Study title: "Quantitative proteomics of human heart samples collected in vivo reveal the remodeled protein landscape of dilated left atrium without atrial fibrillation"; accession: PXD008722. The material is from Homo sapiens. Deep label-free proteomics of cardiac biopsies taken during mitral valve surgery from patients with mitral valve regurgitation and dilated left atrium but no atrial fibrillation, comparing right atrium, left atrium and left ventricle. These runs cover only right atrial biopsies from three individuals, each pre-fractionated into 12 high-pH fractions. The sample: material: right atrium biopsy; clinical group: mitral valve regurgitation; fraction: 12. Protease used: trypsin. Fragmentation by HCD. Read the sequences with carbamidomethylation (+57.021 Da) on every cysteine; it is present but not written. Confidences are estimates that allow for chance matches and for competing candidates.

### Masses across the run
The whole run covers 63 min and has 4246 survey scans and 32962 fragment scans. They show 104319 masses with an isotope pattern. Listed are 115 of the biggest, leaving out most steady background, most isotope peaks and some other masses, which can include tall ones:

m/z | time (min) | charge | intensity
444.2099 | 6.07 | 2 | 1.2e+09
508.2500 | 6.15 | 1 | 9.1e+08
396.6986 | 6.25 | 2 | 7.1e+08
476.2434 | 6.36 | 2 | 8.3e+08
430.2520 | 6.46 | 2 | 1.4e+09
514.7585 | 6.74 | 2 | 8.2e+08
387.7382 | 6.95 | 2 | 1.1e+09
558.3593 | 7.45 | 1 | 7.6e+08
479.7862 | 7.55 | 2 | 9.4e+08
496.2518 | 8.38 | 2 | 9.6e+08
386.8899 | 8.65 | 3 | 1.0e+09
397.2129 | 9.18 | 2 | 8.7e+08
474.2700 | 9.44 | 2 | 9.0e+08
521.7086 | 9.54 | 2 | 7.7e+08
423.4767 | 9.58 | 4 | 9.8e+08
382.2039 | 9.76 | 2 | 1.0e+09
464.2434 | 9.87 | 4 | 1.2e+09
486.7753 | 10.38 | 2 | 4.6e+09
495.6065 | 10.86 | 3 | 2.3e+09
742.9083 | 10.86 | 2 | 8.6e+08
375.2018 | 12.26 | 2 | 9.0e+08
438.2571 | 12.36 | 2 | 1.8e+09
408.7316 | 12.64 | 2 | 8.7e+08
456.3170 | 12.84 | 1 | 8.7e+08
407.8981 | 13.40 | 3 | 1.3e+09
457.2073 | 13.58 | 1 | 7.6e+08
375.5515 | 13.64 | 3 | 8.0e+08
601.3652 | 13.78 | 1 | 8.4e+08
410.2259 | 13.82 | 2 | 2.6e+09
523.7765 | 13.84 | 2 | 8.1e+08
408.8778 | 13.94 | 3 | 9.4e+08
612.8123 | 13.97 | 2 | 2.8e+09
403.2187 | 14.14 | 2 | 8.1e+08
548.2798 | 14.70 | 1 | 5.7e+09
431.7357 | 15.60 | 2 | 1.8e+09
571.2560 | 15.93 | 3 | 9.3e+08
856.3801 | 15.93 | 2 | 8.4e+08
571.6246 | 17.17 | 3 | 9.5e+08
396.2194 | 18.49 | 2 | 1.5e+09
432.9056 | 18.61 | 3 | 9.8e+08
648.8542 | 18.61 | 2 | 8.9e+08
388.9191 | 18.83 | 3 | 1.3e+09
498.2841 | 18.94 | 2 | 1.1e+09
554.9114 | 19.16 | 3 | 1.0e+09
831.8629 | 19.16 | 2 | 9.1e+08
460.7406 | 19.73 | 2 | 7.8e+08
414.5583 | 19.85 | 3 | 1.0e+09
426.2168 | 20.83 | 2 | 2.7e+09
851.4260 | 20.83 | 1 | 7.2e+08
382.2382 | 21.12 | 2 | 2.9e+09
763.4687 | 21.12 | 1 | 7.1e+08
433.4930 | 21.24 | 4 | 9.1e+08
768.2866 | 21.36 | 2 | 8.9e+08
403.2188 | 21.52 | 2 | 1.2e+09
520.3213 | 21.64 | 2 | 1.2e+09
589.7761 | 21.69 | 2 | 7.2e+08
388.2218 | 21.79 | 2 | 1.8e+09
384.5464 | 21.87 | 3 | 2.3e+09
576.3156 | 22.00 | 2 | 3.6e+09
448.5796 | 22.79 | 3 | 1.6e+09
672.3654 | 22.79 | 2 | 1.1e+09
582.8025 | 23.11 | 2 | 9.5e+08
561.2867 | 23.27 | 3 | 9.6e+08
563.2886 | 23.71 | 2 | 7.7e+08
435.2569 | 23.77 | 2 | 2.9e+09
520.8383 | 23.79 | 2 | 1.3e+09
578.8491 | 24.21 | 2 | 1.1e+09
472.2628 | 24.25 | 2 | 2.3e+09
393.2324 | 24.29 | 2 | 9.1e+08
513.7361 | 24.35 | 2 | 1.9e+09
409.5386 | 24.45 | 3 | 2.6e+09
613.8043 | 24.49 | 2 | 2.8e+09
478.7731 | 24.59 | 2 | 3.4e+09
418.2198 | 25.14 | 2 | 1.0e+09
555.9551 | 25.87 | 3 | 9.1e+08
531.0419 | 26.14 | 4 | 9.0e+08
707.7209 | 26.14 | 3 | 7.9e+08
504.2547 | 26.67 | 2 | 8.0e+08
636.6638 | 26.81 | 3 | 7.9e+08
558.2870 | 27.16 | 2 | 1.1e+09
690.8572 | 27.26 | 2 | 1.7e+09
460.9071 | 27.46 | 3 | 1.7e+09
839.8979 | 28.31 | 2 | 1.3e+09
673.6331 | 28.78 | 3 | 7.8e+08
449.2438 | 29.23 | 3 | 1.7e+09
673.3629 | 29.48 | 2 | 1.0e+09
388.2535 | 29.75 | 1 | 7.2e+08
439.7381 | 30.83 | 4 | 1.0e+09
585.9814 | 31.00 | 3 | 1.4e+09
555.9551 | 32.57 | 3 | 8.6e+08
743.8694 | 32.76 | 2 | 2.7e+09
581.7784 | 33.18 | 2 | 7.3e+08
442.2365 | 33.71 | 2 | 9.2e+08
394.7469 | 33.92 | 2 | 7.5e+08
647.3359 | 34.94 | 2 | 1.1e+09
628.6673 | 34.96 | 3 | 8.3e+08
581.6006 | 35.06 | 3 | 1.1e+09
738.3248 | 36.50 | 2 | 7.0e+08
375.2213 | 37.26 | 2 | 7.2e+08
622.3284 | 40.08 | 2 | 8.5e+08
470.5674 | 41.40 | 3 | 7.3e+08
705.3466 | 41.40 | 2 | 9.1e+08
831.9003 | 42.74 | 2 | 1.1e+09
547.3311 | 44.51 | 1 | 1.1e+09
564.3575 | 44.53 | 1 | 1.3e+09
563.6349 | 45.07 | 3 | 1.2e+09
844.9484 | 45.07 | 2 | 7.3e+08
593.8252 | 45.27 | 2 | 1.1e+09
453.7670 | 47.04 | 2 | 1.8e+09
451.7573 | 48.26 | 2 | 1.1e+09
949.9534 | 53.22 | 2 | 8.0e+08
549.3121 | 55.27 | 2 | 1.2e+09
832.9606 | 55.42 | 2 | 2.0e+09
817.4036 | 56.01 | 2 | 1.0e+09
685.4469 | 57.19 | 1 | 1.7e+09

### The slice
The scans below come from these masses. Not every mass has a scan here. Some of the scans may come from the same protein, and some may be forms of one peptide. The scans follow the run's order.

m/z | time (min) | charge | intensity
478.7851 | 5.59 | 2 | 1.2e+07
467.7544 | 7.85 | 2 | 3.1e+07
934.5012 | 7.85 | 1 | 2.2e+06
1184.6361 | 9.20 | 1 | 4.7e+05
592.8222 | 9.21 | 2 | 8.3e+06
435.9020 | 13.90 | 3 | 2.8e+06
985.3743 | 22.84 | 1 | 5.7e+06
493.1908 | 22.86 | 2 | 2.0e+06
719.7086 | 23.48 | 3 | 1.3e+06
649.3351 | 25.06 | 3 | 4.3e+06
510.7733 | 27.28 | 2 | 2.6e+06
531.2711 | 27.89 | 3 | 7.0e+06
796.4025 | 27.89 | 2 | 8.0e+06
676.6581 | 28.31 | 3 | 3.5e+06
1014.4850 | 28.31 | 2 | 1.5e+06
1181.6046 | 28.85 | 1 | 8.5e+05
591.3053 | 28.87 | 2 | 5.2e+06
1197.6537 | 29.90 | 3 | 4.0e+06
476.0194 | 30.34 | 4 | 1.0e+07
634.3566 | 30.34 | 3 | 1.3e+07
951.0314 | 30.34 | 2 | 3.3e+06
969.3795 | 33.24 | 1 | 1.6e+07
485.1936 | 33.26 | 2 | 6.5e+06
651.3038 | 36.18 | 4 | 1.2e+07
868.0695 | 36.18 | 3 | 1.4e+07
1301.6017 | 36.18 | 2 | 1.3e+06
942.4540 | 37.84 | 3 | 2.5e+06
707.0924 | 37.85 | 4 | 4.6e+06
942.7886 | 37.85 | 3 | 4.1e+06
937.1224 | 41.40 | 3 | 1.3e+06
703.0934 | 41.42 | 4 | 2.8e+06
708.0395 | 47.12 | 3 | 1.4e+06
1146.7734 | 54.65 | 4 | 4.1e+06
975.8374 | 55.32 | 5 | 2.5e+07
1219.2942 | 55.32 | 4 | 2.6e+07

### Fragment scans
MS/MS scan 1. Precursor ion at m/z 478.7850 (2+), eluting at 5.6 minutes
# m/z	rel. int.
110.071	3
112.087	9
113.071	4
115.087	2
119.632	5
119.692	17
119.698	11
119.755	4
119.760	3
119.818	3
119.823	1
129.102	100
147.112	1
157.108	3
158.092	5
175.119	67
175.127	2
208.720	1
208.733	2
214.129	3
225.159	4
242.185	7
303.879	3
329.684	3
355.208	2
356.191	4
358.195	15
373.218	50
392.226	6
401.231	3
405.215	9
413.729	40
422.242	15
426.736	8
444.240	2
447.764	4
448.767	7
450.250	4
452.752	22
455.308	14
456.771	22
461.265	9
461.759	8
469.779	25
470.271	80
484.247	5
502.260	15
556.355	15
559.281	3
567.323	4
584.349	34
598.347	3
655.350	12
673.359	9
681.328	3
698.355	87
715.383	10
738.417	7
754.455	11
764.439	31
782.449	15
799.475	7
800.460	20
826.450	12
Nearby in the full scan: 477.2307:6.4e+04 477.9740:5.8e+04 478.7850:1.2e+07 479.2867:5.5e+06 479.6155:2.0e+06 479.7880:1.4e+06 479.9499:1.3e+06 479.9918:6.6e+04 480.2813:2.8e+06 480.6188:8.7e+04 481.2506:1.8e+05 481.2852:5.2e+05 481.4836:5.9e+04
Ion assignments: 175.119: y1 +R, 373.218: y3 +PT, 502.260: y4 +E, 329.684: y5²⁺ +R, 715.383: y6 +G, 358.195: y6²⁺, 422.242: y7²⁺ +K, 242.185: b2 +LK, 455.308: b4 +GR, 584.349: b5 +E, 782.449: b7 +PT, 157.108: y1-H2O, 158.092: y1-NH3, 355.208: y3-H2O, 356.191: y3-NH3, 484.247: y4-H2O, 698.355: y6-NH3, 826.450: y7-NH3, 413.729: y7-NH3²⁺, 225.159: b2-NH3, 567.323: b5-NH3, 764.439: b7-H2O, 556.355: a5, 754.455: a7, 469.779: precursor-H2O²⁺, 470.271: precursor-NH3²⁺, 214.129: internal GR, 112.087: R-NH3 immonium
Potential peptides:
#1 LKGREPTR, probability 99%
From: Desmin (DES, P17661)

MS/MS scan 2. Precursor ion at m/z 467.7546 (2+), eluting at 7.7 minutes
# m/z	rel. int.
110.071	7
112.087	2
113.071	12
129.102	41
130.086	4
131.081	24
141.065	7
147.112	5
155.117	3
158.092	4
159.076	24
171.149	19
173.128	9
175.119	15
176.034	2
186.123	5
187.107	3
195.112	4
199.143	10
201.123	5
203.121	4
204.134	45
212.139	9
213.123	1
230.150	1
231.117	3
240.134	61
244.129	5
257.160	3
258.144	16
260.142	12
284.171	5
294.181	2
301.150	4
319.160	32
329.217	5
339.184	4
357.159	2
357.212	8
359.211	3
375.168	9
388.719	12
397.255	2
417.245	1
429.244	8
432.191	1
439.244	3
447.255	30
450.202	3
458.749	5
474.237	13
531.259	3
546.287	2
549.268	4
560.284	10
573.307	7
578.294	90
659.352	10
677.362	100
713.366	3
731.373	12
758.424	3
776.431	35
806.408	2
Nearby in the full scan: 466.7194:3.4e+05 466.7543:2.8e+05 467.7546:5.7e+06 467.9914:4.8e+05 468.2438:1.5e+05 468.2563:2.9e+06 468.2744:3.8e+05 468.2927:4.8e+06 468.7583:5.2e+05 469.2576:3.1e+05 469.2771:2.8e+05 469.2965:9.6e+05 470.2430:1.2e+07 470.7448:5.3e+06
Ion assignments: 147.112: y1 +K, 204.134: y2 +G, 319.160: y3 +D, 447.255: y4 +K, 578.294: y5 +M, 677.362: y6 +V, 339.184: y6²⁺, 776.431: y7 +V, 388.719: y7²⁺, 439.244: y8²⁺ +T, 159.076: b2 +GT, 258.144: b3 +V, 357.212: b4 +V, 731.373: b7 +MKD, 129.102: y1-H2O, 130.086: y1-NH3, 186.123: y2-H2O, 187.107: y2-NH3, 301.150: y3-H2O, 429.244: y4-H2O, 560.284: y5-H2O, 659.352: y6-H2O, 758.424: y7-H2O, 141.065: b2-H2O, 240.134: b3-H2O, 713.366: b7-H2O, 131.081: a2, 230.150: a3, 329.217: a4, 458.749: precursor-H2O²⁺, 171.149: internal VV-CO, 173.128: internal TV-CO, 199.143: internal VV, 201.123: internal TV, 203.121: internal VM-CO, 231.117: internal VM, 244.129: internal KD, 260.142: internal MK, 359.211: internal VMK, 375.168: internal MKD, 432.191: internal MKDG, 474.237: internal VMKD
Potential peptides:
#1 GTVVMKDGK, probability 99%
From: NAD(P) transhydrogenase, mitochondrial (NNT, Q13423)

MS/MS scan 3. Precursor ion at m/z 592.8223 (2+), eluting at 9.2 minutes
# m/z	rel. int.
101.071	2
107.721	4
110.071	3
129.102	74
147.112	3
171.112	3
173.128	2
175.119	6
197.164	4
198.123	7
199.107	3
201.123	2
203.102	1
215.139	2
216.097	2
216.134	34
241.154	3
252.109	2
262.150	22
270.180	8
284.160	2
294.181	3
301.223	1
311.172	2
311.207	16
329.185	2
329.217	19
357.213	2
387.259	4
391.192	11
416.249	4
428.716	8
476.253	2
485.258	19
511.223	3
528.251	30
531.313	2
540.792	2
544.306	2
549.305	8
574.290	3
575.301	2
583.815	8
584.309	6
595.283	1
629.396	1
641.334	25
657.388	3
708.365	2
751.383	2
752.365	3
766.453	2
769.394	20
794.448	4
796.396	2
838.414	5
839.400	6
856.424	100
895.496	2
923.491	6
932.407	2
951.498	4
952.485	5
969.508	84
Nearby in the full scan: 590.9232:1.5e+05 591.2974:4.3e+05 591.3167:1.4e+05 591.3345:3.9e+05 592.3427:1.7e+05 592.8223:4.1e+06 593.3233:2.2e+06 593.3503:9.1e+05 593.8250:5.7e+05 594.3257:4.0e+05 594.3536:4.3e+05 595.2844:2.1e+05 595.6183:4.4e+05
Ion assignments: 175.119: y1 +R, 262.150: y2 +S, 391.192: y3 +E, 528.251: y4 +H, 641.334: y5 +L, 769.394: y6 +Q, 856.424: y7 +S, 428.716: y7²⁺, 969.508: y8 +L, 485.258: y8²⁺, 549.305: y9²⁺ +K, 216.134: b2 +SK, 329.217: b3 +L, 416.249: b4 +S, 544.306: b5 +Q, 657.388: b6 +L, 794.448: b7 +H, 923.491: b8 +E, 511.223: y4-NH3, 751.383: y6-H2O, 752.365: y6-NH3, 838.414: y7-H2O, 839.400: y7-NH3, 951.498: y8-H2O, 952.485: y8-NH3, 476.253: y8-H2O²⁺, 540.792: y9-NH3²⁺, 198.123: b2-H2O, 199.107: b2-NH3, 311.207: b3-H2O, 301.223: a3, 629.396: a6, 766.453: a7, 895.496: a8, 583.815: precursor-H2O²⁺, 584.309: precursor-NH3²⁺, 173.128: internal LS-CO, 201.123: internal LS, 216.097: internal SQ, 101.071: Q immonium, 110.071: H immonium
Potential peptides:
#1 SKLSQLHESR, probability 99%
From: Epidermal growth factor receptor substrate 15-like 1 (EPS15L1, Q9UBC2)

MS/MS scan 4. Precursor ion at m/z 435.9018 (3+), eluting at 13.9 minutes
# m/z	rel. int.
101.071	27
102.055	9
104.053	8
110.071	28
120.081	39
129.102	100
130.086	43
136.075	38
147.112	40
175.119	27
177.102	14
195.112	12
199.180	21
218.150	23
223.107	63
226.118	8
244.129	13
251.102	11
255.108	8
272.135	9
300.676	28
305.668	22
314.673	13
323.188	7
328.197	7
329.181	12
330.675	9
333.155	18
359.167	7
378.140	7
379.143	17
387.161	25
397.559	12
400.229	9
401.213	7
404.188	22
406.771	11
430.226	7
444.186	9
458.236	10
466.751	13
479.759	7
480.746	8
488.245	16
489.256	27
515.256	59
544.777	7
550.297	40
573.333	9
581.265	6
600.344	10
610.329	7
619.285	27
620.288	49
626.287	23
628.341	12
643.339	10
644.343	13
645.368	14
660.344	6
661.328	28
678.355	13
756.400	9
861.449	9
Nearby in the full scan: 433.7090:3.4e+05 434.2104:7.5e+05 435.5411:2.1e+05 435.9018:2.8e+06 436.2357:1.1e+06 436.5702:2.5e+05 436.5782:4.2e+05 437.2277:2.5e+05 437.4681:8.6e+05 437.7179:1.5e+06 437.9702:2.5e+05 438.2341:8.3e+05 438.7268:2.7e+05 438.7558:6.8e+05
Ion assignments: 147.112: y1 +K, 218.150: y2 +A, 550.297: y5 +GFQ, 678.355: y6 +Q, 397.559: y10³⁺, 272.135: b2 +DR, 387.161: b3 +D, 515.256: b4 +K, 628.341: b5 +I, 314.673: b5²⁺, 756.400: b6 +Q, 480.746: b8²⁺ +GF, 544.777: b9²⁺ +Q, 129.102: y1-H2O, 130.086: y1-NH3, 328.197: y3-H2O, 329.181: y3-NH3, 661.328: y6-NH3, 255.108: b2-NH3, 610.329: b5-H2O, 305.668: b5-H2O²⁺, 359.167: a3, 600.344: a5, 430.226: precursor-NH3³⁺, 333.155: internal QGF, 400.229: internal RDK, 404.188: internal GFQA, 101.071: Q immonium, 120.081: F immonium
Potential peptides:
#1 DRDKIQGFQAK, probability 99%
From: Tripartite motif-containing protein 26 (TRIM26, Q12899)

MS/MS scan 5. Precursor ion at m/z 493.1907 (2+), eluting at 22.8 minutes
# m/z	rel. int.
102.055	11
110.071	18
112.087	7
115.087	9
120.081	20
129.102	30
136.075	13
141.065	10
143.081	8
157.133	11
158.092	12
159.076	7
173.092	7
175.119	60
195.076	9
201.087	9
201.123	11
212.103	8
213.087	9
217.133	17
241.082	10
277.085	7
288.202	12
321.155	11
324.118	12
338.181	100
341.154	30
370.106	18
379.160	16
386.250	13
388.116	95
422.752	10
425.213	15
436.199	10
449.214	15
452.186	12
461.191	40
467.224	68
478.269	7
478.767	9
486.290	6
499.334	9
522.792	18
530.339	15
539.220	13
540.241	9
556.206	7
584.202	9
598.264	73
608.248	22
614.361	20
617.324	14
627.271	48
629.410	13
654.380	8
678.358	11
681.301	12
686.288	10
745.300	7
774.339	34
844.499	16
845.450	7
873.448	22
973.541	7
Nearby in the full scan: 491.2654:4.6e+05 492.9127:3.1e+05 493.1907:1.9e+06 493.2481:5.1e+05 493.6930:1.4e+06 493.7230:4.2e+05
Ion assignments: 175.119: y1 +R, 338.181: y2 +Y, 467.224: y3 +E, 598.264: y4 +M, 745.300: y5 +M(+15.99), 241.082: b2 +(-17.03)-QE, 388.116: b3 +M(+15.99), 158.092: y1-NH3, 321.155: y2-NH3, 449.214: y3-H2O, 681.301: y5-CH4SO, 324.118: b3-CH4SO, 370.106: b3-H2O, 584.202: b5-CH4SO, 213.087: a2, 461.191: precursor-CH4SO²⁺, 277.085: internal EM(+15.99), 102.055: E immonium, 112.087: R-NH3 immonium, 136.075: Y immonium
Potential peptides:
#1 (-17.03)-QEM(+15.99)MEYR, probability 99%
From: Desmin (DES, P17661)
Likely also present: GGPFSDSYR, charge 2, m/z 493.22; its peaks: 212.103: b3, 425.213: y3, 540.241: y4, 627.271: y5, 774.339: y6

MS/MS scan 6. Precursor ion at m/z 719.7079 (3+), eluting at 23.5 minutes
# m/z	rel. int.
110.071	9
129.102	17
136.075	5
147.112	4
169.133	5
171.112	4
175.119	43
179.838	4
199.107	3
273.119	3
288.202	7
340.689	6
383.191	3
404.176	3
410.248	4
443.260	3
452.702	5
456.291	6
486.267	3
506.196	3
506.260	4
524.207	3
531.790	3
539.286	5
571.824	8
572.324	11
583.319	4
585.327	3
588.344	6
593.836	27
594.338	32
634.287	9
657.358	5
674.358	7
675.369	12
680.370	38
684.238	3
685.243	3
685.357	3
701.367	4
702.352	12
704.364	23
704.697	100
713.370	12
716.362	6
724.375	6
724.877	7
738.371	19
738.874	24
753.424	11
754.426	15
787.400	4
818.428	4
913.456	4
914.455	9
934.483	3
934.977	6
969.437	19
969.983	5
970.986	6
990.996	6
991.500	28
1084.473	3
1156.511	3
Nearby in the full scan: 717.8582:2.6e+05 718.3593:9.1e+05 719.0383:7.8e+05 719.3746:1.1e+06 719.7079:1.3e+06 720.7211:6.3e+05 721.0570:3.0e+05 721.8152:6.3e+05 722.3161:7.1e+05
Ion assignments: 175.119: y1 +R, 486.267: y4 +PVD, 583.319: y5 +P, 680.370: y6 +P, 340.689: y6²⁺, 969.437: y8 +CE, 1084.473: y9 +D, 685.357: y18³⁺, 199.107: b2 +TP, 593.836: b11²⁺, 738.371: b13²⁺ +CE, 990.996: b18²⁺, 273.119: y2-NH3, 585.327: b11-NH3²⁺, 171.112: a2, 713.370: precursor-NH3³⁺, 383.191: internal PVAD, 506.260: internal PPPVD, 594.338: b11²⁺ 13C, 738.874: b13²⁺ 13C, 991.500: b18²⁺ 13C
Potential peptides:
#1 TPPRRPVPVADCEPPPVDR with an M+2 precursor, probability 90%
From: GRB2-associated-binding protein 1 (GAB1, Q13480)

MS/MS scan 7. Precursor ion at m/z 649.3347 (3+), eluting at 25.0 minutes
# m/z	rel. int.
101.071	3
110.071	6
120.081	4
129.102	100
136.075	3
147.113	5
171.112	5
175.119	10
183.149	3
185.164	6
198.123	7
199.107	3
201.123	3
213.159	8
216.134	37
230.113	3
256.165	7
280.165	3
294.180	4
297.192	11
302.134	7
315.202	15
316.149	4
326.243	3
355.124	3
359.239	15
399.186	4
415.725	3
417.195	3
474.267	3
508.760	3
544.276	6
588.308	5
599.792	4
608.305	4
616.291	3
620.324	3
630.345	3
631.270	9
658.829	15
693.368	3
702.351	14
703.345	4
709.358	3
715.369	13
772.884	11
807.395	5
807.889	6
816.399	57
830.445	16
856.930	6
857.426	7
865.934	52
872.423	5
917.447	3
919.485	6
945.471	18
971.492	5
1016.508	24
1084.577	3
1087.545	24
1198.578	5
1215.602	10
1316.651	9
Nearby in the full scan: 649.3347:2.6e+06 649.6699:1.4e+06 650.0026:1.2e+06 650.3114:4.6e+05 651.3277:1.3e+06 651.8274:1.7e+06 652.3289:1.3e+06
Ion assignments: 175.119: y1 +R, 359.239: y3 +AL, 474.267: y4 +D, 588.308: y5 +N, 702.351: y6 +N, 830.445: y7 +K, 415.725: y7²⁺, 945.471: y8 +N(+0.98), 1016.508: y9 +A, 508.760: y9²⁺, 1087.545: y10 +A, 544.276: y10²⁺, 1215.602: y11 +Q, 608.305: y11²⁺, 1316.651: y12 +T, 658.829: y12²⁺, 715.369: y13²⁺ +L, 772.884: y14²⁺ +D, 816.399: y15²⁺ +S, 865.934: y16²⁺ +V, 620.324: y17³⁺ +K, 216.134: b2 +SK, 315.202: b3 +V, 630.345: b6 +SDL, 1198.578: y11-NH3, 599.792: y11-NH3²⁺, 807.395: y15-H2O²⁺, 807.889: y15-NH3²⁺, 856.930: y16-H2O²⁺, 857.426: y16-NH3²⁺, 198.123: b2-H2O, 199.107: b2-NH3, 297.192: b3-H2O, 230.113: internal TQ, 302.134: internal VSD, 316.149: internal SDL, 417.195: internal SDLT, 101.071: Q immonium
Potential peptides:
#1 SKVSDLTQAAN(+0.98)KNNDALR, probability 99%
From: Desmin (DES, P17661)

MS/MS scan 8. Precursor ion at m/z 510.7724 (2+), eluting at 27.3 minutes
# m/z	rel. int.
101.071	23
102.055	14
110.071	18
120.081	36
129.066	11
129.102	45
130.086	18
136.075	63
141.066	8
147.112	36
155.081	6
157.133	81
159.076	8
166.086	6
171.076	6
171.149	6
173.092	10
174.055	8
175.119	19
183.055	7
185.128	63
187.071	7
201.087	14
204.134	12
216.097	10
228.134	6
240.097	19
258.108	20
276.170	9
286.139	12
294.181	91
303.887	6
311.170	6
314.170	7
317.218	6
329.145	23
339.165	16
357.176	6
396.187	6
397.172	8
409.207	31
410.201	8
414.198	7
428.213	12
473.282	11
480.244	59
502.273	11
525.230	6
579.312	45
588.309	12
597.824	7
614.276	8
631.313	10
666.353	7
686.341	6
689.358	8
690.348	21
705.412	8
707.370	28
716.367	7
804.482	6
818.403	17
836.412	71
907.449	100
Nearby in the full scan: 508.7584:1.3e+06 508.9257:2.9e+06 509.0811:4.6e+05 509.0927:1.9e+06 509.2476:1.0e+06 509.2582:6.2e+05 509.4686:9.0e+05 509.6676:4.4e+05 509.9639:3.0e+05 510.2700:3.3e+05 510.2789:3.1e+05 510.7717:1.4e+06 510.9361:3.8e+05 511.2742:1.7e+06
Ion assignments: 147.112: y1 +K, 294.181: y2 +F, 409.207: y3 +D, 480.244: y4 +A, 579.312: y5 +V, 707.370: y6 +Q, 836.412: y7 +E, 907.449: y8 +A, 185.128: b2 +IA, 314.170: b3 +E, 129.102: y1-H2O, 130.086: y1-NH3, 276.170: y2-H2O, 689.358: y6-H2O, 690.348: y6-NH3, 818.403: y7-H2O, 410.201: y7-NH3²⁺, 157.133: a2, 159.076: internal AD-CO, 173.092: internal AE-CO, 187.071: internal AD, 201.087: internal AE, 228.134: internal QV, 240.097: internal EQ-H2O, 258.108: internal EQ, 286.139: internal VAD, 329.145: internal AEQ, 339.165: internal EQV-H2O, 357.176: internal EQV, 414.198: internal QVAD, 428.213: internal AEQV, 101.071: Q immonium, 102.055: E immonium, 120.081: F immonium
Potential peptides:
#1 IAEQVADFK, probability 99%
From: Catenin alpha-3 (CTNNA3, Q9UI47)

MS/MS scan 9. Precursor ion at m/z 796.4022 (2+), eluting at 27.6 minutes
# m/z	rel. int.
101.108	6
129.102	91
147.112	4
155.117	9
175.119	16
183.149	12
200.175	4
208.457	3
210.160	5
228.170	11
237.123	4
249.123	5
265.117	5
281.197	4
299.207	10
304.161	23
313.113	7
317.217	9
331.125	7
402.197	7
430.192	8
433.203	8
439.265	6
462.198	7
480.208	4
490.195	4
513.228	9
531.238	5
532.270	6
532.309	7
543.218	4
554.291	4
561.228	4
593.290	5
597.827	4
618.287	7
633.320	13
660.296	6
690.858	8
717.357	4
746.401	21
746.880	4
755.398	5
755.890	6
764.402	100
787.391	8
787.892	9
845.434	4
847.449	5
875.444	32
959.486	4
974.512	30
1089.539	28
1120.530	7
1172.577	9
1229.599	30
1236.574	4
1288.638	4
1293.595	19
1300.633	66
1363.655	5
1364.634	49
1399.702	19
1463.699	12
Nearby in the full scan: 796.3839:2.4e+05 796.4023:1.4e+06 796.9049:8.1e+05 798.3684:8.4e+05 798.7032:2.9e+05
Ion assignments: 175.119: y1 +R, 304.161: y2 +E, 433.203: y3 +E, 532.270: y4 +V, 633.320: y5 +T, 746.401: y6 +L, 875.444: y7 +E, 974.512: y8 +V, 1089.539: y9 +D, 1236.574: y10 +M(+15.99), 1293.595: y11 +G, 1364.634: y12 +A, 1463.699: y13 +V, 228.170: b2 +KV, 299.207: b3 +A, 618.287: b6 +GM(+15.99)D, 717.357: b7 +V, 959.486: b9 +EL, 1288.638: b12 +TVE, 1172.577: y10-CH4SO, 1229.599: y11-CH4SO, 1300.633: y12-CH4SO, 1399.702: y13-CH4SO, 210.160: b2-H2O, 281.197: b3-H2O, 439.265: b5-CH4SO, 554.291: b6-CH4SO, 101.108: a1, 200.175: a2, 764.402: precursor-CH4SO²⁺, 787.391: precursor-H2O²⁺, 787.892: precursor-NH3²⁺
Potential peptides:
#1 KVAGM(+15.99)DVELTVEER, probability 99%
From: 14-3-3 protein epsilon (YWHAE, P62258)

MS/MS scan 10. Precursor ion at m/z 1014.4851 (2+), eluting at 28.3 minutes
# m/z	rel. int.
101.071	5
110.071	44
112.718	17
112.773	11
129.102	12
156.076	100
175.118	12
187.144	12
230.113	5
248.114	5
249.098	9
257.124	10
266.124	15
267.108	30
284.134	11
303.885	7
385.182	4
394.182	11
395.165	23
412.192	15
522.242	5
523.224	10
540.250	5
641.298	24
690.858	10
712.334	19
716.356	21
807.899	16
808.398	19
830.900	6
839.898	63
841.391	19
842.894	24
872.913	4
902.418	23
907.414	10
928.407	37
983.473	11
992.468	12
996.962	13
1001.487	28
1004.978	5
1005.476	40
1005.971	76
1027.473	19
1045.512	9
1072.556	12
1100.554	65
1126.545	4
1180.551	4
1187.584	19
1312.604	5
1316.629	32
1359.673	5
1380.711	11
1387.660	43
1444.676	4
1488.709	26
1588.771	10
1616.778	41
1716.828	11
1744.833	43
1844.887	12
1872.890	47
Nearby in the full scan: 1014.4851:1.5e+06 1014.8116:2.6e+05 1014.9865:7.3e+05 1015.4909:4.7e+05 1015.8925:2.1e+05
Ion assignments: 156.076: y1 +H, 284.134: y2 +Q, 412.192: y3 +Q, 540.250: y4 +Q, 641.298: y5 +T, 712.334: y6 +A, 928.407: y8 +SE, 1027.473: y9 +V, 1126.545: y10 +V, 1312.604: y12 +GE, 842.894: y15²⁺ +TRD, 907.414: y16²⁺ +E, 716.356: b6, 902.418: b8 +GE, 1001.487: b9 +V, 1100.554: b10 +V, 1187.584: b11 +S, 1316.629: b12 +E, 1387.660: b13 +A, 1488.709: b14 +T, 1616.778: b15 +Q, 1744.833: b16 +Q, 872.913: b16²⁺, 1872.890: b17 +Q, 266.124: y2-H2O, 267.108: y2-NH3, 394.182: y3-H2O, 395.165: y3-NH3, 522.242: y4-H2O, 523.224: y4-NH3, 983.473: b9-H2O, 187.144: a2, 1072.556: a10, 1359.673: a13, 1588.771: a15, 1716.828: a16, 1844.887: a17, 1005.476: precursor-H2O²⁺, 1005.971: precursor-NH3²⁺, 230.113: internal TQ, 257.124: internal QQ, 385.182: internal QQQ, 101.071: Q immonium, 110.071: H immonium
Potential peptides:
#1 TIETRDGEVVSEATQQQH, probability 99%
From: Desmin (DES, P17661)

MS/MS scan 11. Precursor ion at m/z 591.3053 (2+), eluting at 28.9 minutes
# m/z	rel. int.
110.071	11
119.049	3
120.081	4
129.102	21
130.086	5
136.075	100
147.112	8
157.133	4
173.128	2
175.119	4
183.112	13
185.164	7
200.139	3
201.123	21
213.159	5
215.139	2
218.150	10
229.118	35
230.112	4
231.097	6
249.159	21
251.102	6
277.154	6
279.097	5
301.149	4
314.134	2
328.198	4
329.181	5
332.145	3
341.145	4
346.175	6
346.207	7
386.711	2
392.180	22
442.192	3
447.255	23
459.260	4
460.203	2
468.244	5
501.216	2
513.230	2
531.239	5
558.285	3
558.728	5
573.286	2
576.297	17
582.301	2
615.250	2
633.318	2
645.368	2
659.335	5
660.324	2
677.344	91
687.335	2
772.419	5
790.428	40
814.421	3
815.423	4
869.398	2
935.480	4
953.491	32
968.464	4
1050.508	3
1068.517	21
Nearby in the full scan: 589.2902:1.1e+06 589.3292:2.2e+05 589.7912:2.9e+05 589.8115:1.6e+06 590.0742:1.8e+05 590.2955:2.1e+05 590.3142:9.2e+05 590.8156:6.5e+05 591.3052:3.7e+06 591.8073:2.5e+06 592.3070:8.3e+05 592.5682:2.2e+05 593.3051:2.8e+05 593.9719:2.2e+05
Ion assignments: 147.112: y1 +K, 218.150: y2 +A, 346.207: y3 +Q, 447.255: y4 +T, 576.297: y5 +E, 677.344: y6 +T, 790.428: y7 +L, 953.491: y8 +Y, 1068.517: y9 +D, 229.118: b2 +LD, 392.180: b3 +Y, 129.102: y1-H2O, 130.086: y1-NH3, 200.139: y2-H2O, 328.198: y3-H2O, 329.181: y3-NH3, 558.285: y5-H2O, 659.335: y6-H2O, 660.324: y6-NH3, 772.419: y7-H2O, 386.711: y7-H2O²⁺, 935.480: y8-H2O, 468.244: y8-H2O²⁺, 1050.508: y9-H2O, 201.123: a2, 582.301: precursor-H2O²⁺, 215.139: internal LT, 230.112: internal TQ, 231.097: internal TE, 249.159: internal YL-CO, 251.102: internal DY-CO, 277.154: internal YL, 279.097: internal DY, 301.149: internal TQA, 314.134: internal TET-H2O, 332.145: internal TET, 460.203: internal TETQ, 136.075: Y immonium
Potential peptides:
#1 LDYLTETQAK, probability 99%
From: Myocardial zonula adherens protein (MYZAP, P0CAP1)

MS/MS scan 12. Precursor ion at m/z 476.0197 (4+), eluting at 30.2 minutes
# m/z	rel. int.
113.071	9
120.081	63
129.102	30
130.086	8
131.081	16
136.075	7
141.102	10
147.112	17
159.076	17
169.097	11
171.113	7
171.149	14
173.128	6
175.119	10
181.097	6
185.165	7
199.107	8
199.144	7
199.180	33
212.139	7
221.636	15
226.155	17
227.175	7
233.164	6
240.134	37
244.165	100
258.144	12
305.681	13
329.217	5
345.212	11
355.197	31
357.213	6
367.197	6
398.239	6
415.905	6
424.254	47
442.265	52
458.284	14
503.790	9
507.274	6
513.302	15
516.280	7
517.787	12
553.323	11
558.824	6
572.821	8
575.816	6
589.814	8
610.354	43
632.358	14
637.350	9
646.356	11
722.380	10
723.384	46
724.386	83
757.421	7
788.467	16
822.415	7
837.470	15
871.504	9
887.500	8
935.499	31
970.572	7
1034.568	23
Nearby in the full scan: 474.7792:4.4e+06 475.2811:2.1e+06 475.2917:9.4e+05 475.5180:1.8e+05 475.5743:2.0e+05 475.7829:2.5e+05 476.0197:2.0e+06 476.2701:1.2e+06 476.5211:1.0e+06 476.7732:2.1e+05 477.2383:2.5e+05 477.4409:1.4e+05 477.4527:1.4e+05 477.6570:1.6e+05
Compared with scan 2, this peptide measures about 966.56 Da heavier. Recurring here: that scan's b2, b3, b4 and y1.
Ion assignments: 147.112: y1 +K, 244.165: y2 +P, 345.212: y3 +T, 442.265: y4 +P, 221.636: y4²⁺, 513.302: y5 +A, 610.354: y6 +P, 305.681: y6²⁺, 757.421: y7 +F, 159.076: b2 +GT, 258.144: b3 +V, 357.213: b4 +V, 516.280: b10²⁺, 572.821: b11²⁺ +I, 646.356: b12²⁺ +F, 129.102: y1-H2O, 130.086: y1-NH3, 226.155: y2-H2O, 424.254: y4-H2O, 240.134: b3-H2O, 507.274: b10-H2O²⁺, 637.350: b12-H2O²⁺, 131.081: a2, 329.217: a4, 141.102: internal PA-CO, 169.097: internal PA, 171.113: internal PT-CO, 171.149: internal VV-CO, 181.097: internal PT-H2O, 199.107: internal PT, 199.144: internal VV, 367.197: internal PAPT, 120.081: F immonium
Potential peptides:
#1 GTVVM(+15.99)KDGKVIFPAPTPK, probability 99%
From: NAD(P) transhydrogenase, mitochondrial (NNT, Q13423)

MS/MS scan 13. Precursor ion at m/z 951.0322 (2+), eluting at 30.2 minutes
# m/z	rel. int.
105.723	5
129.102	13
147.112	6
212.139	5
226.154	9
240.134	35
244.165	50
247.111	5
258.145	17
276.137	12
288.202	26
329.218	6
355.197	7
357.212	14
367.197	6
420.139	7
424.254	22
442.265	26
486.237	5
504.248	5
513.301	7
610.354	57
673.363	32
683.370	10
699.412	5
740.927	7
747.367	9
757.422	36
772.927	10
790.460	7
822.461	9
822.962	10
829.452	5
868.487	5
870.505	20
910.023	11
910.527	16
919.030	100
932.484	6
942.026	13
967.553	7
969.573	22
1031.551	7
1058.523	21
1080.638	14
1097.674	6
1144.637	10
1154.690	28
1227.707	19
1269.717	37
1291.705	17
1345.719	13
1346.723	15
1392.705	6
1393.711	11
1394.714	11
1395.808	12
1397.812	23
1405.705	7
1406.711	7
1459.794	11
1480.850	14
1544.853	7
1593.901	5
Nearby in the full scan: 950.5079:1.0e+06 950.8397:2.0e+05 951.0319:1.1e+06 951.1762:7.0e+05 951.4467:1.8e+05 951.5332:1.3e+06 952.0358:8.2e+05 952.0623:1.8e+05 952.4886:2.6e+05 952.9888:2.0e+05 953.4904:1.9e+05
The same neutral mass as scan 12, at another charge and at about the same time. The peaks in common include scan 12's b3, b4, y1, y2, y4, y5, y6 and y7.
Ion assignments: 147.112: y1 +K, 244.165: y2 +P, 442.265: y4 +PT, 513.301: y5 +A, 610.354: y6 +P, 757.422: y7 +F, 870.505: y8 +I, 969.573: y9 +V, 1097.674: y10 +K, 1154.690: y11 +G, 1269.717: y12 +D, 1397.812: y13 +K, 699.412: y13²⁺, 1544.853: y14 +M(+15.99), 772.927: y14²⁺, 822.461: y15²⁺ +V, 258.145: b3 +GTV, 357.212: b4 +V, 504.248: b5 +M(+15.99), 747.367: b7 +KD, 932.484: b9 +GK, 1031.551: b10 +V, 1144.637: b11 +I, 1291.705: b12 +F, 1459.794: b14 +PA, 829.452: b16²⁺ +PT, 129.102: y1-H2O, 226.154: y2-H2O, 424.254: y4-H2O, 1080.638: y10-NH3, 1480.850: y14-CH4SO, 740.927: y14-CH4SO²⁺, 790.460: y15-CH4SO²⁺, 240.134: b3-H2O, 486.237: b5-H2O, 683.370: b7-CH4SO, 868.487: b9-CH4SO, 967.553: b10-CH4SO, 1227.707: b12-CH4SO, 1593.901: b16-CH4SO, 329.218: a4, 919.030: precursor-CH4SO²⁺, 942.026: precursor-H2O²⁺, 247.111: internal VM(+15.99), 276.137: internal M(+15.99)K, 367.197: internal PAPT, 822.962: y15²⁺ 13C
Potential peptides:
#1 GTVVM(+15.99)KDGKVIFPAPTPK, probability 99%
From: NAD(P) transhydrogenase, mitochondrial (NNT, Q13423)

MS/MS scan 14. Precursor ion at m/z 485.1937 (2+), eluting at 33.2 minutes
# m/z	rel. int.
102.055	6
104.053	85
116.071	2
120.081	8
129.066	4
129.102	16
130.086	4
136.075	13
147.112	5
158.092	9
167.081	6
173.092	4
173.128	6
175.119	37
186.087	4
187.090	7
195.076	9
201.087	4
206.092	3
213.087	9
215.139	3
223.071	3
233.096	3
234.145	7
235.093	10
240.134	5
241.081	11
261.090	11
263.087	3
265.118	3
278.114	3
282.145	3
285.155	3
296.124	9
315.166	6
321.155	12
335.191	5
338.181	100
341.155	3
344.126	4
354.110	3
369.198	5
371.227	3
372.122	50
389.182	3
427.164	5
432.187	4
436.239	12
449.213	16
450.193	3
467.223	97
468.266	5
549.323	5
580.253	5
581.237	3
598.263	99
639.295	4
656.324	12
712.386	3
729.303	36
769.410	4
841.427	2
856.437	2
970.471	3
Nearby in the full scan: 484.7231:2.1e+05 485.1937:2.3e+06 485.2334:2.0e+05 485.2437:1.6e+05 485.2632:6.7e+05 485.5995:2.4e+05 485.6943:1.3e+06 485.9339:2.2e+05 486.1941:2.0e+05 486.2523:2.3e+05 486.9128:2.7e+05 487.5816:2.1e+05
Compared with scan 5, this peptide measures about 15.99 Da lighter. Recurring here: that scan's b2, y1, y2, y3 and y4. Moved by the same mass: scan 5's b3 to 372.122, y5 to 729.303.
Ion assignments: 175.119: y1 +R, 338.181: y2 +Y, 467.223: y3 +E, 598.263: y4 +M, 729.303: y5 +M, 241.081: b2 +(-17.03)-QE, 372.122: b3 +M, 158.092: y1-NH3, 321.155: y2-NH3, 449.213: y3-H2O, 450.193: y3-NH3, 580.253: y4-H2O, 581.237: y4-NH3, 223.071: b2-H2O, 354.110: b3-H2O, 213.087: a2, 344.126: a3, 233.096: internal EM-CO, 235.093: internal MM-CO, 261.090: internal EM, 263.087: internal MM, 102.055: E immonium, 104.053: M immonium, 136.075: Y immonium
Potential peptides:
#1 (-17.03)-QEMMEYR, probability 99%
From: Desmin (DES, P17661)
Likely also present: IEKLEEYITTSK, charge 3, m/z 485.26; its peaks: 147.112: y1, 234.145: y2, 335.191: y3, 371.227: b3, 436.239: y4, 549.323: y5, 712.386: y6, 841.427: y7, 970.471: y8

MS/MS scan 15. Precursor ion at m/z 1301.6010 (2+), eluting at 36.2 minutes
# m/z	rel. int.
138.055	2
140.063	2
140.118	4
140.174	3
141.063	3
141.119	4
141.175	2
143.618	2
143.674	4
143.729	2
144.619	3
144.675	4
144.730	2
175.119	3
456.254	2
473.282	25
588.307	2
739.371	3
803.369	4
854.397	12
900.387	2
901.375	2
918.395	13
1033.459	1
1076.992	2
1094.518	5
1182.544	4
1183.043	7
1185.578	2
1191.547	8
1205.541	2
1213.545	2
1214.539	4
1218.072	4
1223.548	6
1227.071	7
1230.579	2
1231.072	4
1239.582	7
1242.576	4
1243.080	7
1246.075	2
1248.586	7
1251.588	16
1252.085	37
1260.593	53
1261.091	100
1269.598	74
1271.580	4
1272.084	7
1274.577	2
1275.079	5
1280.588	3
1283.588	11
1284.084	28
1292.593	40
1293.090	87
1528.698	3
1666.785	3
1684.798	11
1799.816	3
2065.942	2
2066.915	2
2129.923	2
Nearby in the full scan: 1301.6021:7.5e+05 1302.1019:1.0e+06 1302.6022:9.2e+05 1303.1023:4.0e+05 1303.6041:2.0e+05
Ion assignments: 175.119: y1 +R, 473.282: y4 +NIA, 588.307: y5 +D, 1094.518: y10, 1528.698: y14, 1684.798: y15 +R, 1799.816: y16 +D, 803.369: b6, 918.395: b7 +D, 1292.593: b10 +RFA, 2129.923: b18, 1214.539: b21²⁺ +NIA, 456.254: y4-NH3, 1205.541: y11-H2O, 1666.785: y15-H2O, 1076.992: y19-H2O²⁺, 739.371: b6-CH4SO, 854.397: b7-CH4SO, 900.387: b7-H2O, 901.375: b7-NH3, 1269.598: precursor-CH4SO²⁺, 1293.090: precursor-NH3²⁺
Potential peptides:
#1 QM(+15.99)RELEDRFASEASGYQDNIAR, probability 90%
From: Desmin (DES, P17661)

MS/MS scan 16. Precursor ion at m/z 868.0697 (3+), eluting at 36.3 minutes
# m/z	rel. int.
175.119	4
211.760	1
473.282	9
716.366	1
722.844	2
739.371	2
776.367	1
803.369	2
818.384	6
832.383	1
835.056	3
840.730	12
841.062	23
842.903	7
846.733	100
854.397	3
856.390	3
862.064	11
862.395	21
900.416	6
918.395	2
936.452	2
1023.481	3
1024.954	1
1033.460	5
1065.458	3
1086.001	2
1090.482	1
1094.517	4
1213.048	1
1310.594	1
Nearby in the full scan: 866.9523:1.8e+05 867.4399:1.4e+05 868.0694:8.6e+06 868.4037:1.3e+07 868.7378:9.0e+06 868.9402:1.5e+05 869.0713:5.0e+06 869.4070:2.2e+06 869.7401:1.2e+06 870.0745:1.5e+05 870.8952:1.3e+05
The same neutral mass as scan 15, at another charge and at about the same time. The peaks in common include that scan's b6, b7, y1, y4 and y10.
Ion assignments: 175.119: y1 +R, 473.282: y4 +NIA, 716.366: y6 +QD, 936.452: y8 +GY, 1023.481: y9 +S, 1094.517: y10 +A, 1310.594: y12 +SE, 842.903: y15²⁺ +RFA, 900.416: y16²⁺ +D, 1086.001: y19²⁺ +ELE, 776.367: y20³⁺ +R, 803.369: b6, 918.395: b7 +D, 1065.458: b18²⁺, 739.371: b6-CH4SO, 854.397: b7-CH4SO, 846.733: precursor-CH4SO³⁺, 862.064: precursor-H2O³⁺, 862.395: precursor-H2O³⁺ 13C
Potential peptides:
#1 QM(+15.99)RELEDRFASEASGYQDNIAR, probability 99%
From: Desmin (DES, P17661)

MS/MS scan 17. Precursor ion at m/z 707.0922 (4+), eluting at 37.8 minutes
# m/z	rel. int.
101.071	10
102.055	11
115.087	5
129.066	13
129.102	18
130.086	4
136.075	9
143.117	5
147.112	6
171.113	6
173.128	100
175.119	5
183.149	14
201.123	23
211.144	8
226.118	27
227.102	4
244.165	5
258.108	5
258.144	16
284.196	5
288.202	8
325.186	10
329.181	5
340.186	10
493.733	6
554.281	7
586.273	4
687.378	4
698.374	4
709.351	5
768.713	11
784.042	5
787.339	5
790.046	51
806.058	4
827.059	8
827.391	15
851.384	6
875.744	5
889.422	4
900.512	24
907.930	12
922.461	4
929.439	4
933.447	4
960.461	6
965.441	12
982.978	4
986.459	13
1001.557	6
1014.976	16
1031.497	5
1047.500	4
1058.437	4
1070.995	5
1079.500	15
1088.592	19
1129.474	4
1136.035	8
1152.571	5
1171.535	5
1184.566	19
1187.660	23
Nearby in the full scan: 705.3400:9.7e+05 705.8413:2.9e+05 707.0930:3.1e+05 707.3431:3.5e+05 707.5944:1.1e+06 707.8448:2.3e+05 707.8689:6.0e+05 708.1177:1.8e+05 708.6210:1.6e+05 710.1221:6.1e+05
Ion assignments: 147.112: y1 +K, 709.351: y6, 929.439: y8 +GY, 986.459: y9 +G, 493.733: y9²⁺, 1171.535: y11 +GQ, 586.273: y11²⁺, 787.339: y15²⁺, 851.384: y16²⁺ +K, 907.930: y17²⁺ +L, 965.441: y18²⁺ +D, 1014.976: y19²⁺ +V, 1079.500: y20²⁺ +E, 1136.035: y21²⁺ +L, 1184.566: y22²⁺ +P, 790.046: y22³⁺, 875.744: y25³⁺ +GAE, 201.123: b2 +SL, 258.144: b3 +G, 329.181: b4 +A, 129.102: y1-H2O, 130.086: y1-NH3, 922.461: y9-CH4SO, 933.447: y18-CH4SO²⁺, 982.978: y19-CH4SO²⁺, 1047.500: y20-CH4SO²⁺, 1070.995: y20-NH3²⁺, 1152.571: y22-CH4SO²⁺, 173.128: a2, 129.066: internal GA, 143.117: internal LG-CO, 171.113: internal LG, 183.149: internal PL-CO, 211.144: internal PL, 227.102: internal EP, 258.108: internal GAE, 340.186: internal EPL, 554.281: internal PLEVD, 101.071: Q immonium, 102.055: E immonium, 136.075: Y immonium
Potential peptides:
#1 SLGAEPLEVDLKESGEGQGGYAKEM(+15.99)SK, probability 99%
From: NAD(P) transhydrogenase, mitochondrial (NNT, Q13423)

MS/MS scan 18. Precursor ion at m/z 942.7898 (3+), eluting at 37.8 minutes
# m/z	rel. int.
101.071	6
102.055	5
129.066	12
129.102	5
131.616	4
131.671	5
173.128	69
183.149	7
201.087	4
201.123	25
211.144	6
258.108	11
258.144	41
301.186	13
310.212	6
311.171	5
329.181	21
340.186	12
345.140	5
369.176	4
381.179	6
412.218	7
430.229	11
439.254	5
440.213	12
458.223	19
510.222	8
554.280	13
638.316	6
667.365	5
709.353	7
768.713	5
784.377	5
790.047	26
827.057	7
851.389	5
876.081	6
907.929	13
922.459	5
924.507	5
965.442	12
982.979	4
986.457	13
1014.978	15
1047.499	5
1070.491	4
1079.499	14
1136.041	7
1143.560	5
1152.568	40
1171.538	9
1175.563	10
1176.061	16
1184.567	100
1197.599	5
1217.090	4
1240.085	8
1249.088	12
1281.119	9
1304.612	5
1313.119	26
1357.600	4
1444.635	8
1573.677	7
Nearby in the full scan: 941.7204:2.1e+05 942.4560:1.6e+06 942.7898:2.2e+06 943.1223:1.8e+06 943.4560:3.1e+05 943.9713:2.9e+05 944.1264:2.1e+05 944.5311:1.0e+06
Ion assignments: 381.179: y3 +M(+15.99)SK, 510.222: y4 +E, 638.316: y5 +K, 709.353: y6 +A, 986.457: y9 +GGY, 1171.538: y11 +GQ, 1357.600: y13 +GE, 1444.635: y14 +S, 1573.677: y15 +E, 851.389: y16²⁺ +K, 907.929: y17²⁺ +L, 965.442: y18²⁺ +D, 1014.978: y19²⁺ +V, 1079.499: y20²⁺ +E, 1136.041: y21²⁺ +L, 1184.567: y22²⁺ +P, 1249.088: y23²⁺ +E, 1313.119: y25²⁺ +GA, 201.123: b2 +SL, 258.144: b3 +G, 329.181: b4 +A, 458.223: b5 +E, 129.102: y1-H2O, 922.459: y9-CH4SO, 982.979: y19-CH4SO²⁺, 1047.499: y20-CH4SO²⁺, 1070.491: y20-H2O²⁺, 1152.568: y22-CH4SO²⁺, 1175.563: y22-H2O²⁺, 1176.061: y22-NH3²⁺, 1217.090: y23-CH4SO²⁺, 1240.085: y23-H2O²⁺, 1281.119: y25-CH4SO²⁺, 1304.612: y25-NH3²⁺, 311.171: b4-H2O, 440.213: b5-H2O, 173.128: a2, 301.186: a4, 430.229: a5, 129.066: internal GA, 183.149: internal PL-CO, 201.087: internal AE, 211.144: internal PL, 258.108: internal GAE, 340.186: internal EPL, 439.254: internal PLEV, 554.280: internal PLEVD, 667.365: internal PLEVDL, 101.071: Q immonium, 102.055: E immonium
Potential peptides:
#1 SLGAEPLEVDLKESGEGQGGYAKEM(+15.99)SK with an M+1 precursor, probability 99%
From: NAD(P) transhydrogenase, mitochondrial (NNT, Q13423)

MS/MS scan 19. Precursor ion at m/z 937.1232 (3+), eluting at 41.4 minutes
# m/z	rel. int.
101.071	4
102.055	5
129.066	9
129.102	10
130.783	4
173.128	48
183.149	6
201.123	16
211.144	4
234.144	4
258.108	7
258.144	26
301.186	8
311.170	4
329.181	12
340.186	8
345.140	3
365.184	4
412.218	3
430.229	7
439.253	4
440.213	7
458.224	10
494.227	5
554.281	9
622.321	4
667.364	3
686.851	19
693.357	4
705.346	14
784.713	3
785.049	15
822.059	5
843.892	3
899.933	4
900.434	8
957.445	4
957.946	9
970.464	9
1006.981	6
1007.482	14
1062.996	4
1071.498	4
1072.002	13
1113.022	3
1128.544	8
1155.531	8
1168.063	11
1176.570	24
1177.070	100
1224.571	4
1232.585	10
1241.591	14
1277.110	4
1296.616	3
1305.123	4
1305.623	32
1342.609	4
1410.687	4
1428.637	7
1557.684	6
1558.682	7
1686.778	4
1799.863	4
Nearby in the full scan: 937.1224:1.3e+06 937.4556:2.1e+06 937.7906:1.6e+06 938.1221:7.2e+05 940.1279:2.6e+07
Compared with scan 17, this peptide measures about 15.99 Da lighter. Shared peaks include that scan's b2, b3 and b4. Moved by the same mass, divided by the ion's charge: that scan's y6 to 693.357, y9 to 970.464, y17²⁺ to 899.933, y18²⁺ to 957.445, y19²⁺ to 1006.981.
Ion assignments: 234.144: y2 +SK, 365.184: y3 +M, 494.227: y4 +E, 622.321: y5 +K, 693.357: y6 +A, 970.464: y9 +GGY, 1428.637: y14, 1557.684: y15 +E, 899.933: y17²⁺ +LK, 957.445: y18²⁺ +D, 1006.981: y19²⁺ +V, 1071.498: y20²⁺ +E, 1176.570: y22²⁺ +PL, 1305.123: y25²⁺ +GAE, 201.123: b2 +SL, 258.144: b3 +G, 329.181: b4 +A, 458.224: b5 +E, 129.102: y1-H2O, 1062.996: y20-NH3²⁺, 1168.063: y22-NH3²⁺, 1232.585: y23-NH3²⁺, 1296.616: y25-NH3²⁺, 311.170: b4-H2O, 440.213: b5-H2O, 173.128: a2, 301.186: a4, 430.229: a5, 258.108: internal GAE, 340.186: internal EPL, 439.253: internal PLEV, 554.281: internal PLEVD, 667.364: internal PLEVDL, 101.071: Q immonium, 102.055: E immonium, 900.434: y17²⁺ 13C, 1007.482: y19²⁺ 13C, 1558.682: y15 13C
Potential peptides:
#1 SLGAEPLEVDLKESGEGQGGYAKEMSK, probability 99%
From: NAD(P) transhydrogenase, mitochondrial (NNT, Q13423)

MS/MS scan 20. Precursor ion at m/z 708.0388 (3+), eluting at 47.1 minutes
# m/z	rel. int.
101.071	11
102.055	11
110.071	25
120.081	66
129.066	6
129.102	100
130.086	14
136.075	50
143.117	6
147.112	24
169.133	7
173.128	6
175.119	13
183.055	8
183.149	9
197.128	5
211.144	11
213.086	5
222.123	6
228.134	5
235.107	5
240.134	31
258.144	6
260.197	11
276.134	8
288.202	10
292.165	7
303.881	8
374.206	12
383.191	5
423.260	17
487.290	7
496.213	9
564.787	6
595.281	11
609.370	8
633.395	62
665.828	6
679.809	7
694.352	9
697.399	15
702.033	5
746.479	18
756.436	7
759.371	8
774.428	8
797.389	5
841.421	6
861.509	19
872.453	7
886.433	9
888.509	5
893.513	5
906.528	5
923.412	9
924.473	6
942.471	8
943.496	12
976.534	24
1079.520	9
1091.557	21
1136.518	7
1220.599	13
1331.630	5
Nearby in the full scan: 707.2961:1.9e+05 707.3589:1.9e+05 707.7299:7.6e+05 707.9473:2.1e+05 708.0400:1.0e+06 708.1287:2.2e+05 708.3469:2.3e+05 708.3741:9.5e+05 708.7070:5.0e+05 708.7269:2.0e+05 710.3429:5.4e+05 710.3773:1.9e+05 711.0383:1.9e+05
Ion assignments: 147.112: y1 +K, 260.197: y2 +L, 423.260: y3 +Y, 633.395: y5 +PL, 746.479: y6 +I, 861.509: y7 +D, 976.534: y8 +N(+0.98), 1091.557: y9 +D, 1220.599: y10 +E, 258.144: b2 +EK, 129.102: y1-H2O, 130.086: y1-NH3, 1331.630: y11-NH3, 665.828: y11-H2O²⁺, 924.473: y15-NH3²⁺, 240.134: b2-H2O, 609.370: b5-H2O, 756.436: b6-H2O, 564.787: b9-H2O²⁺, 679.809: b11-H2O²⁺, 841.421: b14-H2O²⁺, 102.055: a1, 702.033: precursor-H2O³⁺, 183.149: internal IP-CO, 211.144: internal IP, 276.134: internal FQ, 374.206: internal PLY, 487.290: internal IPLY, 101.071: Q immonium, 120.081: F immonium, 136.075: Y immonium
Potential peptides:
#1 EKQKLFQEDN(+0.98)DIPLYLK, probability 99%
From: Cytochrome c oxidase subunit 7A1, mitochondrial (COX7A1, P24310)

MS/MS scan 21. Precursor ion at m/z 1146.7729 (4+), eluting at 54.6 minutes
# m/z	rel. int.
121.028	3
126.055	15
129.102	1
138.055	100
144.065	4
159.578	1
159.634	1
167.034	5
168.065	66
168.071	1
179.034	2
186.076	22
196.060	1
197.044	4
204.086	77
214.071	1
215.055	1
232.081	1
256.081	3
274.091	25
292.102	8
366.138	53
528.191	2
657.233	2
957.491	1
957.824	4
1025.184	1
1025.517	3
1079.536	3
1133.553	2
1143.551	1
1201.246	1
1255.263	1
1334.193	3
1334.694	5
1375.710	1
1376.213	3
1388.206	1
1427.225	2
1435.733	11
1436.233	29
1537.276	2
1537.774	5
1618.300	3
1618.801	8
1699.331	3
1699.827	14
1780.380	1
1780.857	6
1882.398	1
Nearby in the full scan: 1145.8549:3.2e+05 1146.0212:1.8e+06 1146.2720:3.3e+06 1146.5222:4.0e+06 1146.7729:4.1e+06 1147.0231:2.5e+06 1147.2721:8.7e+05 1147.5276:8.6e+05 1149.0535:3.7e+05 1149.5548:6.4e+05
Ion assignments: -
Potential peptides: no reliable match

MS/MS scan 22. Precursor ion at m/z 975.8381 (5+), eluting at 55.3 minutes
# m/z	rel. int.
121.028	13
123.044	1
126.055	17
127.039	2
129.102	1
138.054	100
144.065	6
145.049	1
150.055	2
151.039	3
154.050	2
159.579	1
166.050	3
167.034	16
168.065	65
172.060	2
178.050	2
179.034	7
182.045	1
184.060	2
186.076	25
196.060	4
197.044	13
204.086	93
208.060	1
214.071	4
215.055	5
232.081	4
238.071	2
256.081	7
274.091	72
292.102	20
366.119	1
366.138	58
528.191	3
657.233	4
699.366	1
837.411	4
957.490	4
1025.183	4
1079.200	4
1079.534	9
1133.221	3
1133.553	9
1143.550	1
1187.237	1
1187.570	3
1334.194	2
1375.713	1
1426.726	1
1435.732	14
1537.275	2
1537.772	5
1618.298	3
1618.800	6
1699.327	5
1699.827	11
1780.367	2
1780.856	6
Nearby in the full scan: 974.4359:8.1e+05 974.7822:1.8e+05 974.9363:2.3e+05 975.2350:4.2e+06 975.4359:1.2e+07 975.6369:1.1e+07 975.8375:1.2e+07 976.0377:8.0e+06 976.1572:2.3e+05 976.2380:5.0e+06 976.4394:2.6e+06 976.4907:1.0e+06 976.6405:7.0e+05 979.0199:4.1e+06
Ion assignments: -
Potential peptides: unidentified

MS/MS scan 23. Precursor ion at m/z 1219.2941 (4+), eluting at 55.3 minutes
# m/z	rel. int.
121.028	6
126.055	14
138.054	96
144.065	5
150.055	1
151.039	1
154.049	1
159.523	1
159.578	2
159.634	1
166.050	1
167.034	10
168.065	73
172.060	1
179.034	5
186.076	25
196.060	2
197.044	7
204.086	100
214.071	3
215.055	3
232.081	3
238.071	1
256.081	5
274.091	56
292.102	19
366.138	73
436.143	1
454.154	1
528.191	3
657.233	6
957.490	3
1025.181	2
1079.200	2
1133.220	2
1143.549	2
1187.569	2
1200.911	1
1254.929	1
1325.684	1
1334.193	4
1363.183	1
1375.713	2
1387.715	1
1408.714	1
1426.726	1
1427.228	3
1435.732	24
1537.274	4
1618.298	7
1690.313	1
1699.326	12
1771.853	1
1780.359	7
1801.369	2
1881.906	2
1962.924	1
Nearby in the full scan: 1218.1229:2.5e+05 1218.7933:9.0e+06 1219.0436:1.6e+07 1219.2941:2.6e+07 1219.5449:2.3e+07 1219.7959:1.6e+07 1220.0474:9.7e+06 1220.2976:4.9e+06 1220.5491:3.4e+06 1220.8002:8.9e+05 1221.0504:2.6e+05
Ion assignments: -
Potential peptides: no confident match

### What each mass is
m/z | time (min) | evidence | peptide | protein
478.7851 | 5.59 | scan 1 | LKGREPTR | DES
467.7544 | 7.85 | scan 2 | GTVVMKDGK | NNT
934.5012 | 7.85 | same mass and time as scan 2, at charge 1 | GTVVMKDGK | NNT
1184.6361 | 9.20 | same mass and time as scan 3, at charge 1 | SKLSQLHESR | EPS15L1
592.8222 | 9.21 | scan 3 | SKLSQLHESR | EPS15L1
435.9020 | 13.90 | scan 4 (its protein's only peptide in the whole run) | DRDKIQGFQAK | TRIM26 (rests on one peptide)
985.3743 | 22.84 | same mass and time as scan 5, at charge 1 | (-17.03)-QEM(+15.99)MEYR | DES
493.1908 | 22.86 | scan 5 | (-17.03)-QEM(+15.99)MEYR | DES
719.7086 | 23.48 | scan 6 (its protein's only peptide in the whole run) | TPPRRPVPVADCEPPPVDR with an M+2 precursor | GAB1 (rests on one peptide)
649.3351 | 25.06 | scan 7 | SKVSDLTQAAN(+0.98)KNNDALR | DES
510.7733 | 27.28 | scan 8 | IAEQVADFK | CTNNA3
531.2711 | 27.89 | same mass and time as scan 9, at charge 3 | KVAGM(+15.99)DVELTVEER | YWHAE
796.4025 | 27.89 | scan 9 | KVAGM(+15.99)DVELTVEER | YWHAE
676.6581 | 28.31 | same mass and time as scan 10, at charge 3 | TIETRDGEVVSEATQQQH | DES
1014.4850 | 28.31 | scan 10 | TIETRDGEVVSEATQQQH | DES
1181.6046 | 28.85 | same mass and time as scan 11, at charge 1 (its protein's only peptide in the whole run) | LDYLTETQAK | MYZAP (rests on one peptide)
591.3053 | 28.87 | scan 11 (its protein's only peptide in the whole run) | LDYLTETQAK | MYZAP (rests on one peptide)
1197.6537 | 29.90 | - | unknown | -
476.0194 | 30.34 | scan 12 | GTVVM(+15.99)KDGKVIFPAPTPK | NNT
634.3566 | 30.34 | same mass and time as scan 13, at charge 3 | GTVVM(+15.99)KDGKVIFPAPTPK | NNT
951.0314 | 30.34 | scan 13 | GTVVM(+15.99)KDGKVIFPAPTPK | NNT
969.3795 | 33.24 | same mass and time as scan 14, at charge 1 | (-17.03)-QEMMEYR | DES
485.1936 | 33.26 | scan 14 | (-17.03)-QEMMEYR | DES
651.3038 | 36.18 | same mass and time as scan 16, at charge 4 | QM(+15.99)RELEDRFASEASGYQDNIAR | DES
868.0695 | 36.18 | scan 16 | QM(+15.99)RELEDRFASEASGYQDNIAR | DES
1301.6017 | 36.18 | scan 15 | QM(+15.99)RELEDRFASEASGYQDNIAR | DES
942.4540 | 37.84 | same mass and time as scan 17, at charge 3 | SLGAEPLEVDLKESGEGQGGYAKEM(+15.99)SK | NNT
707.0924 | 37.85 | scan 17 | SLGAEPLEVDLKESGEGQGGYAKEM(+15.99)SK | NNT
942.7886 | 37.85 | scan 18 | SLGAEPLEVDLKESGEGQGGYAKEM(+15.99)SK with an M+1 precursor | NNT
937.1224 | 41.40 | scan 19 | SLGAEPLEVDLKESGEGQGGYAKEMSK | NNT
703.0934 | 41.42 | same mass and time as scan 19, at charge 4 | SLGAEPLEVDLKESGEGQGGYAKEMSK | NNT
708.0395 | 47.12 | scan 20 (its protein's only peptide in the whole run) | EKQKLFQEDN(+0.98)DIPLYLK | COX7A1 (rests on one peptide)
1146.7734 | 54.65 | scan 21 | unknown | -
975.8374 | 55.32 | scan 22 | unknown | -
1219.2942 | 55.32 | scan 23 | unknown | -

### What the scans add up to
- Scans 1, 5, 7, 10, 14, 15 and 16: 5 peptides of Desmin (DES, P17661). These scans cover residues 143-150, 298-315, 319-325, 348-369 and 450-467 of its 470 residues.
- Scans 2, 12, 13, 17, 18 and 19: 3 peptides of NAD(P) transhydrogenase, mitochondrial (NNT, Q13423). These scans cover residues 268-294 and 425-442 of its 1086 residues.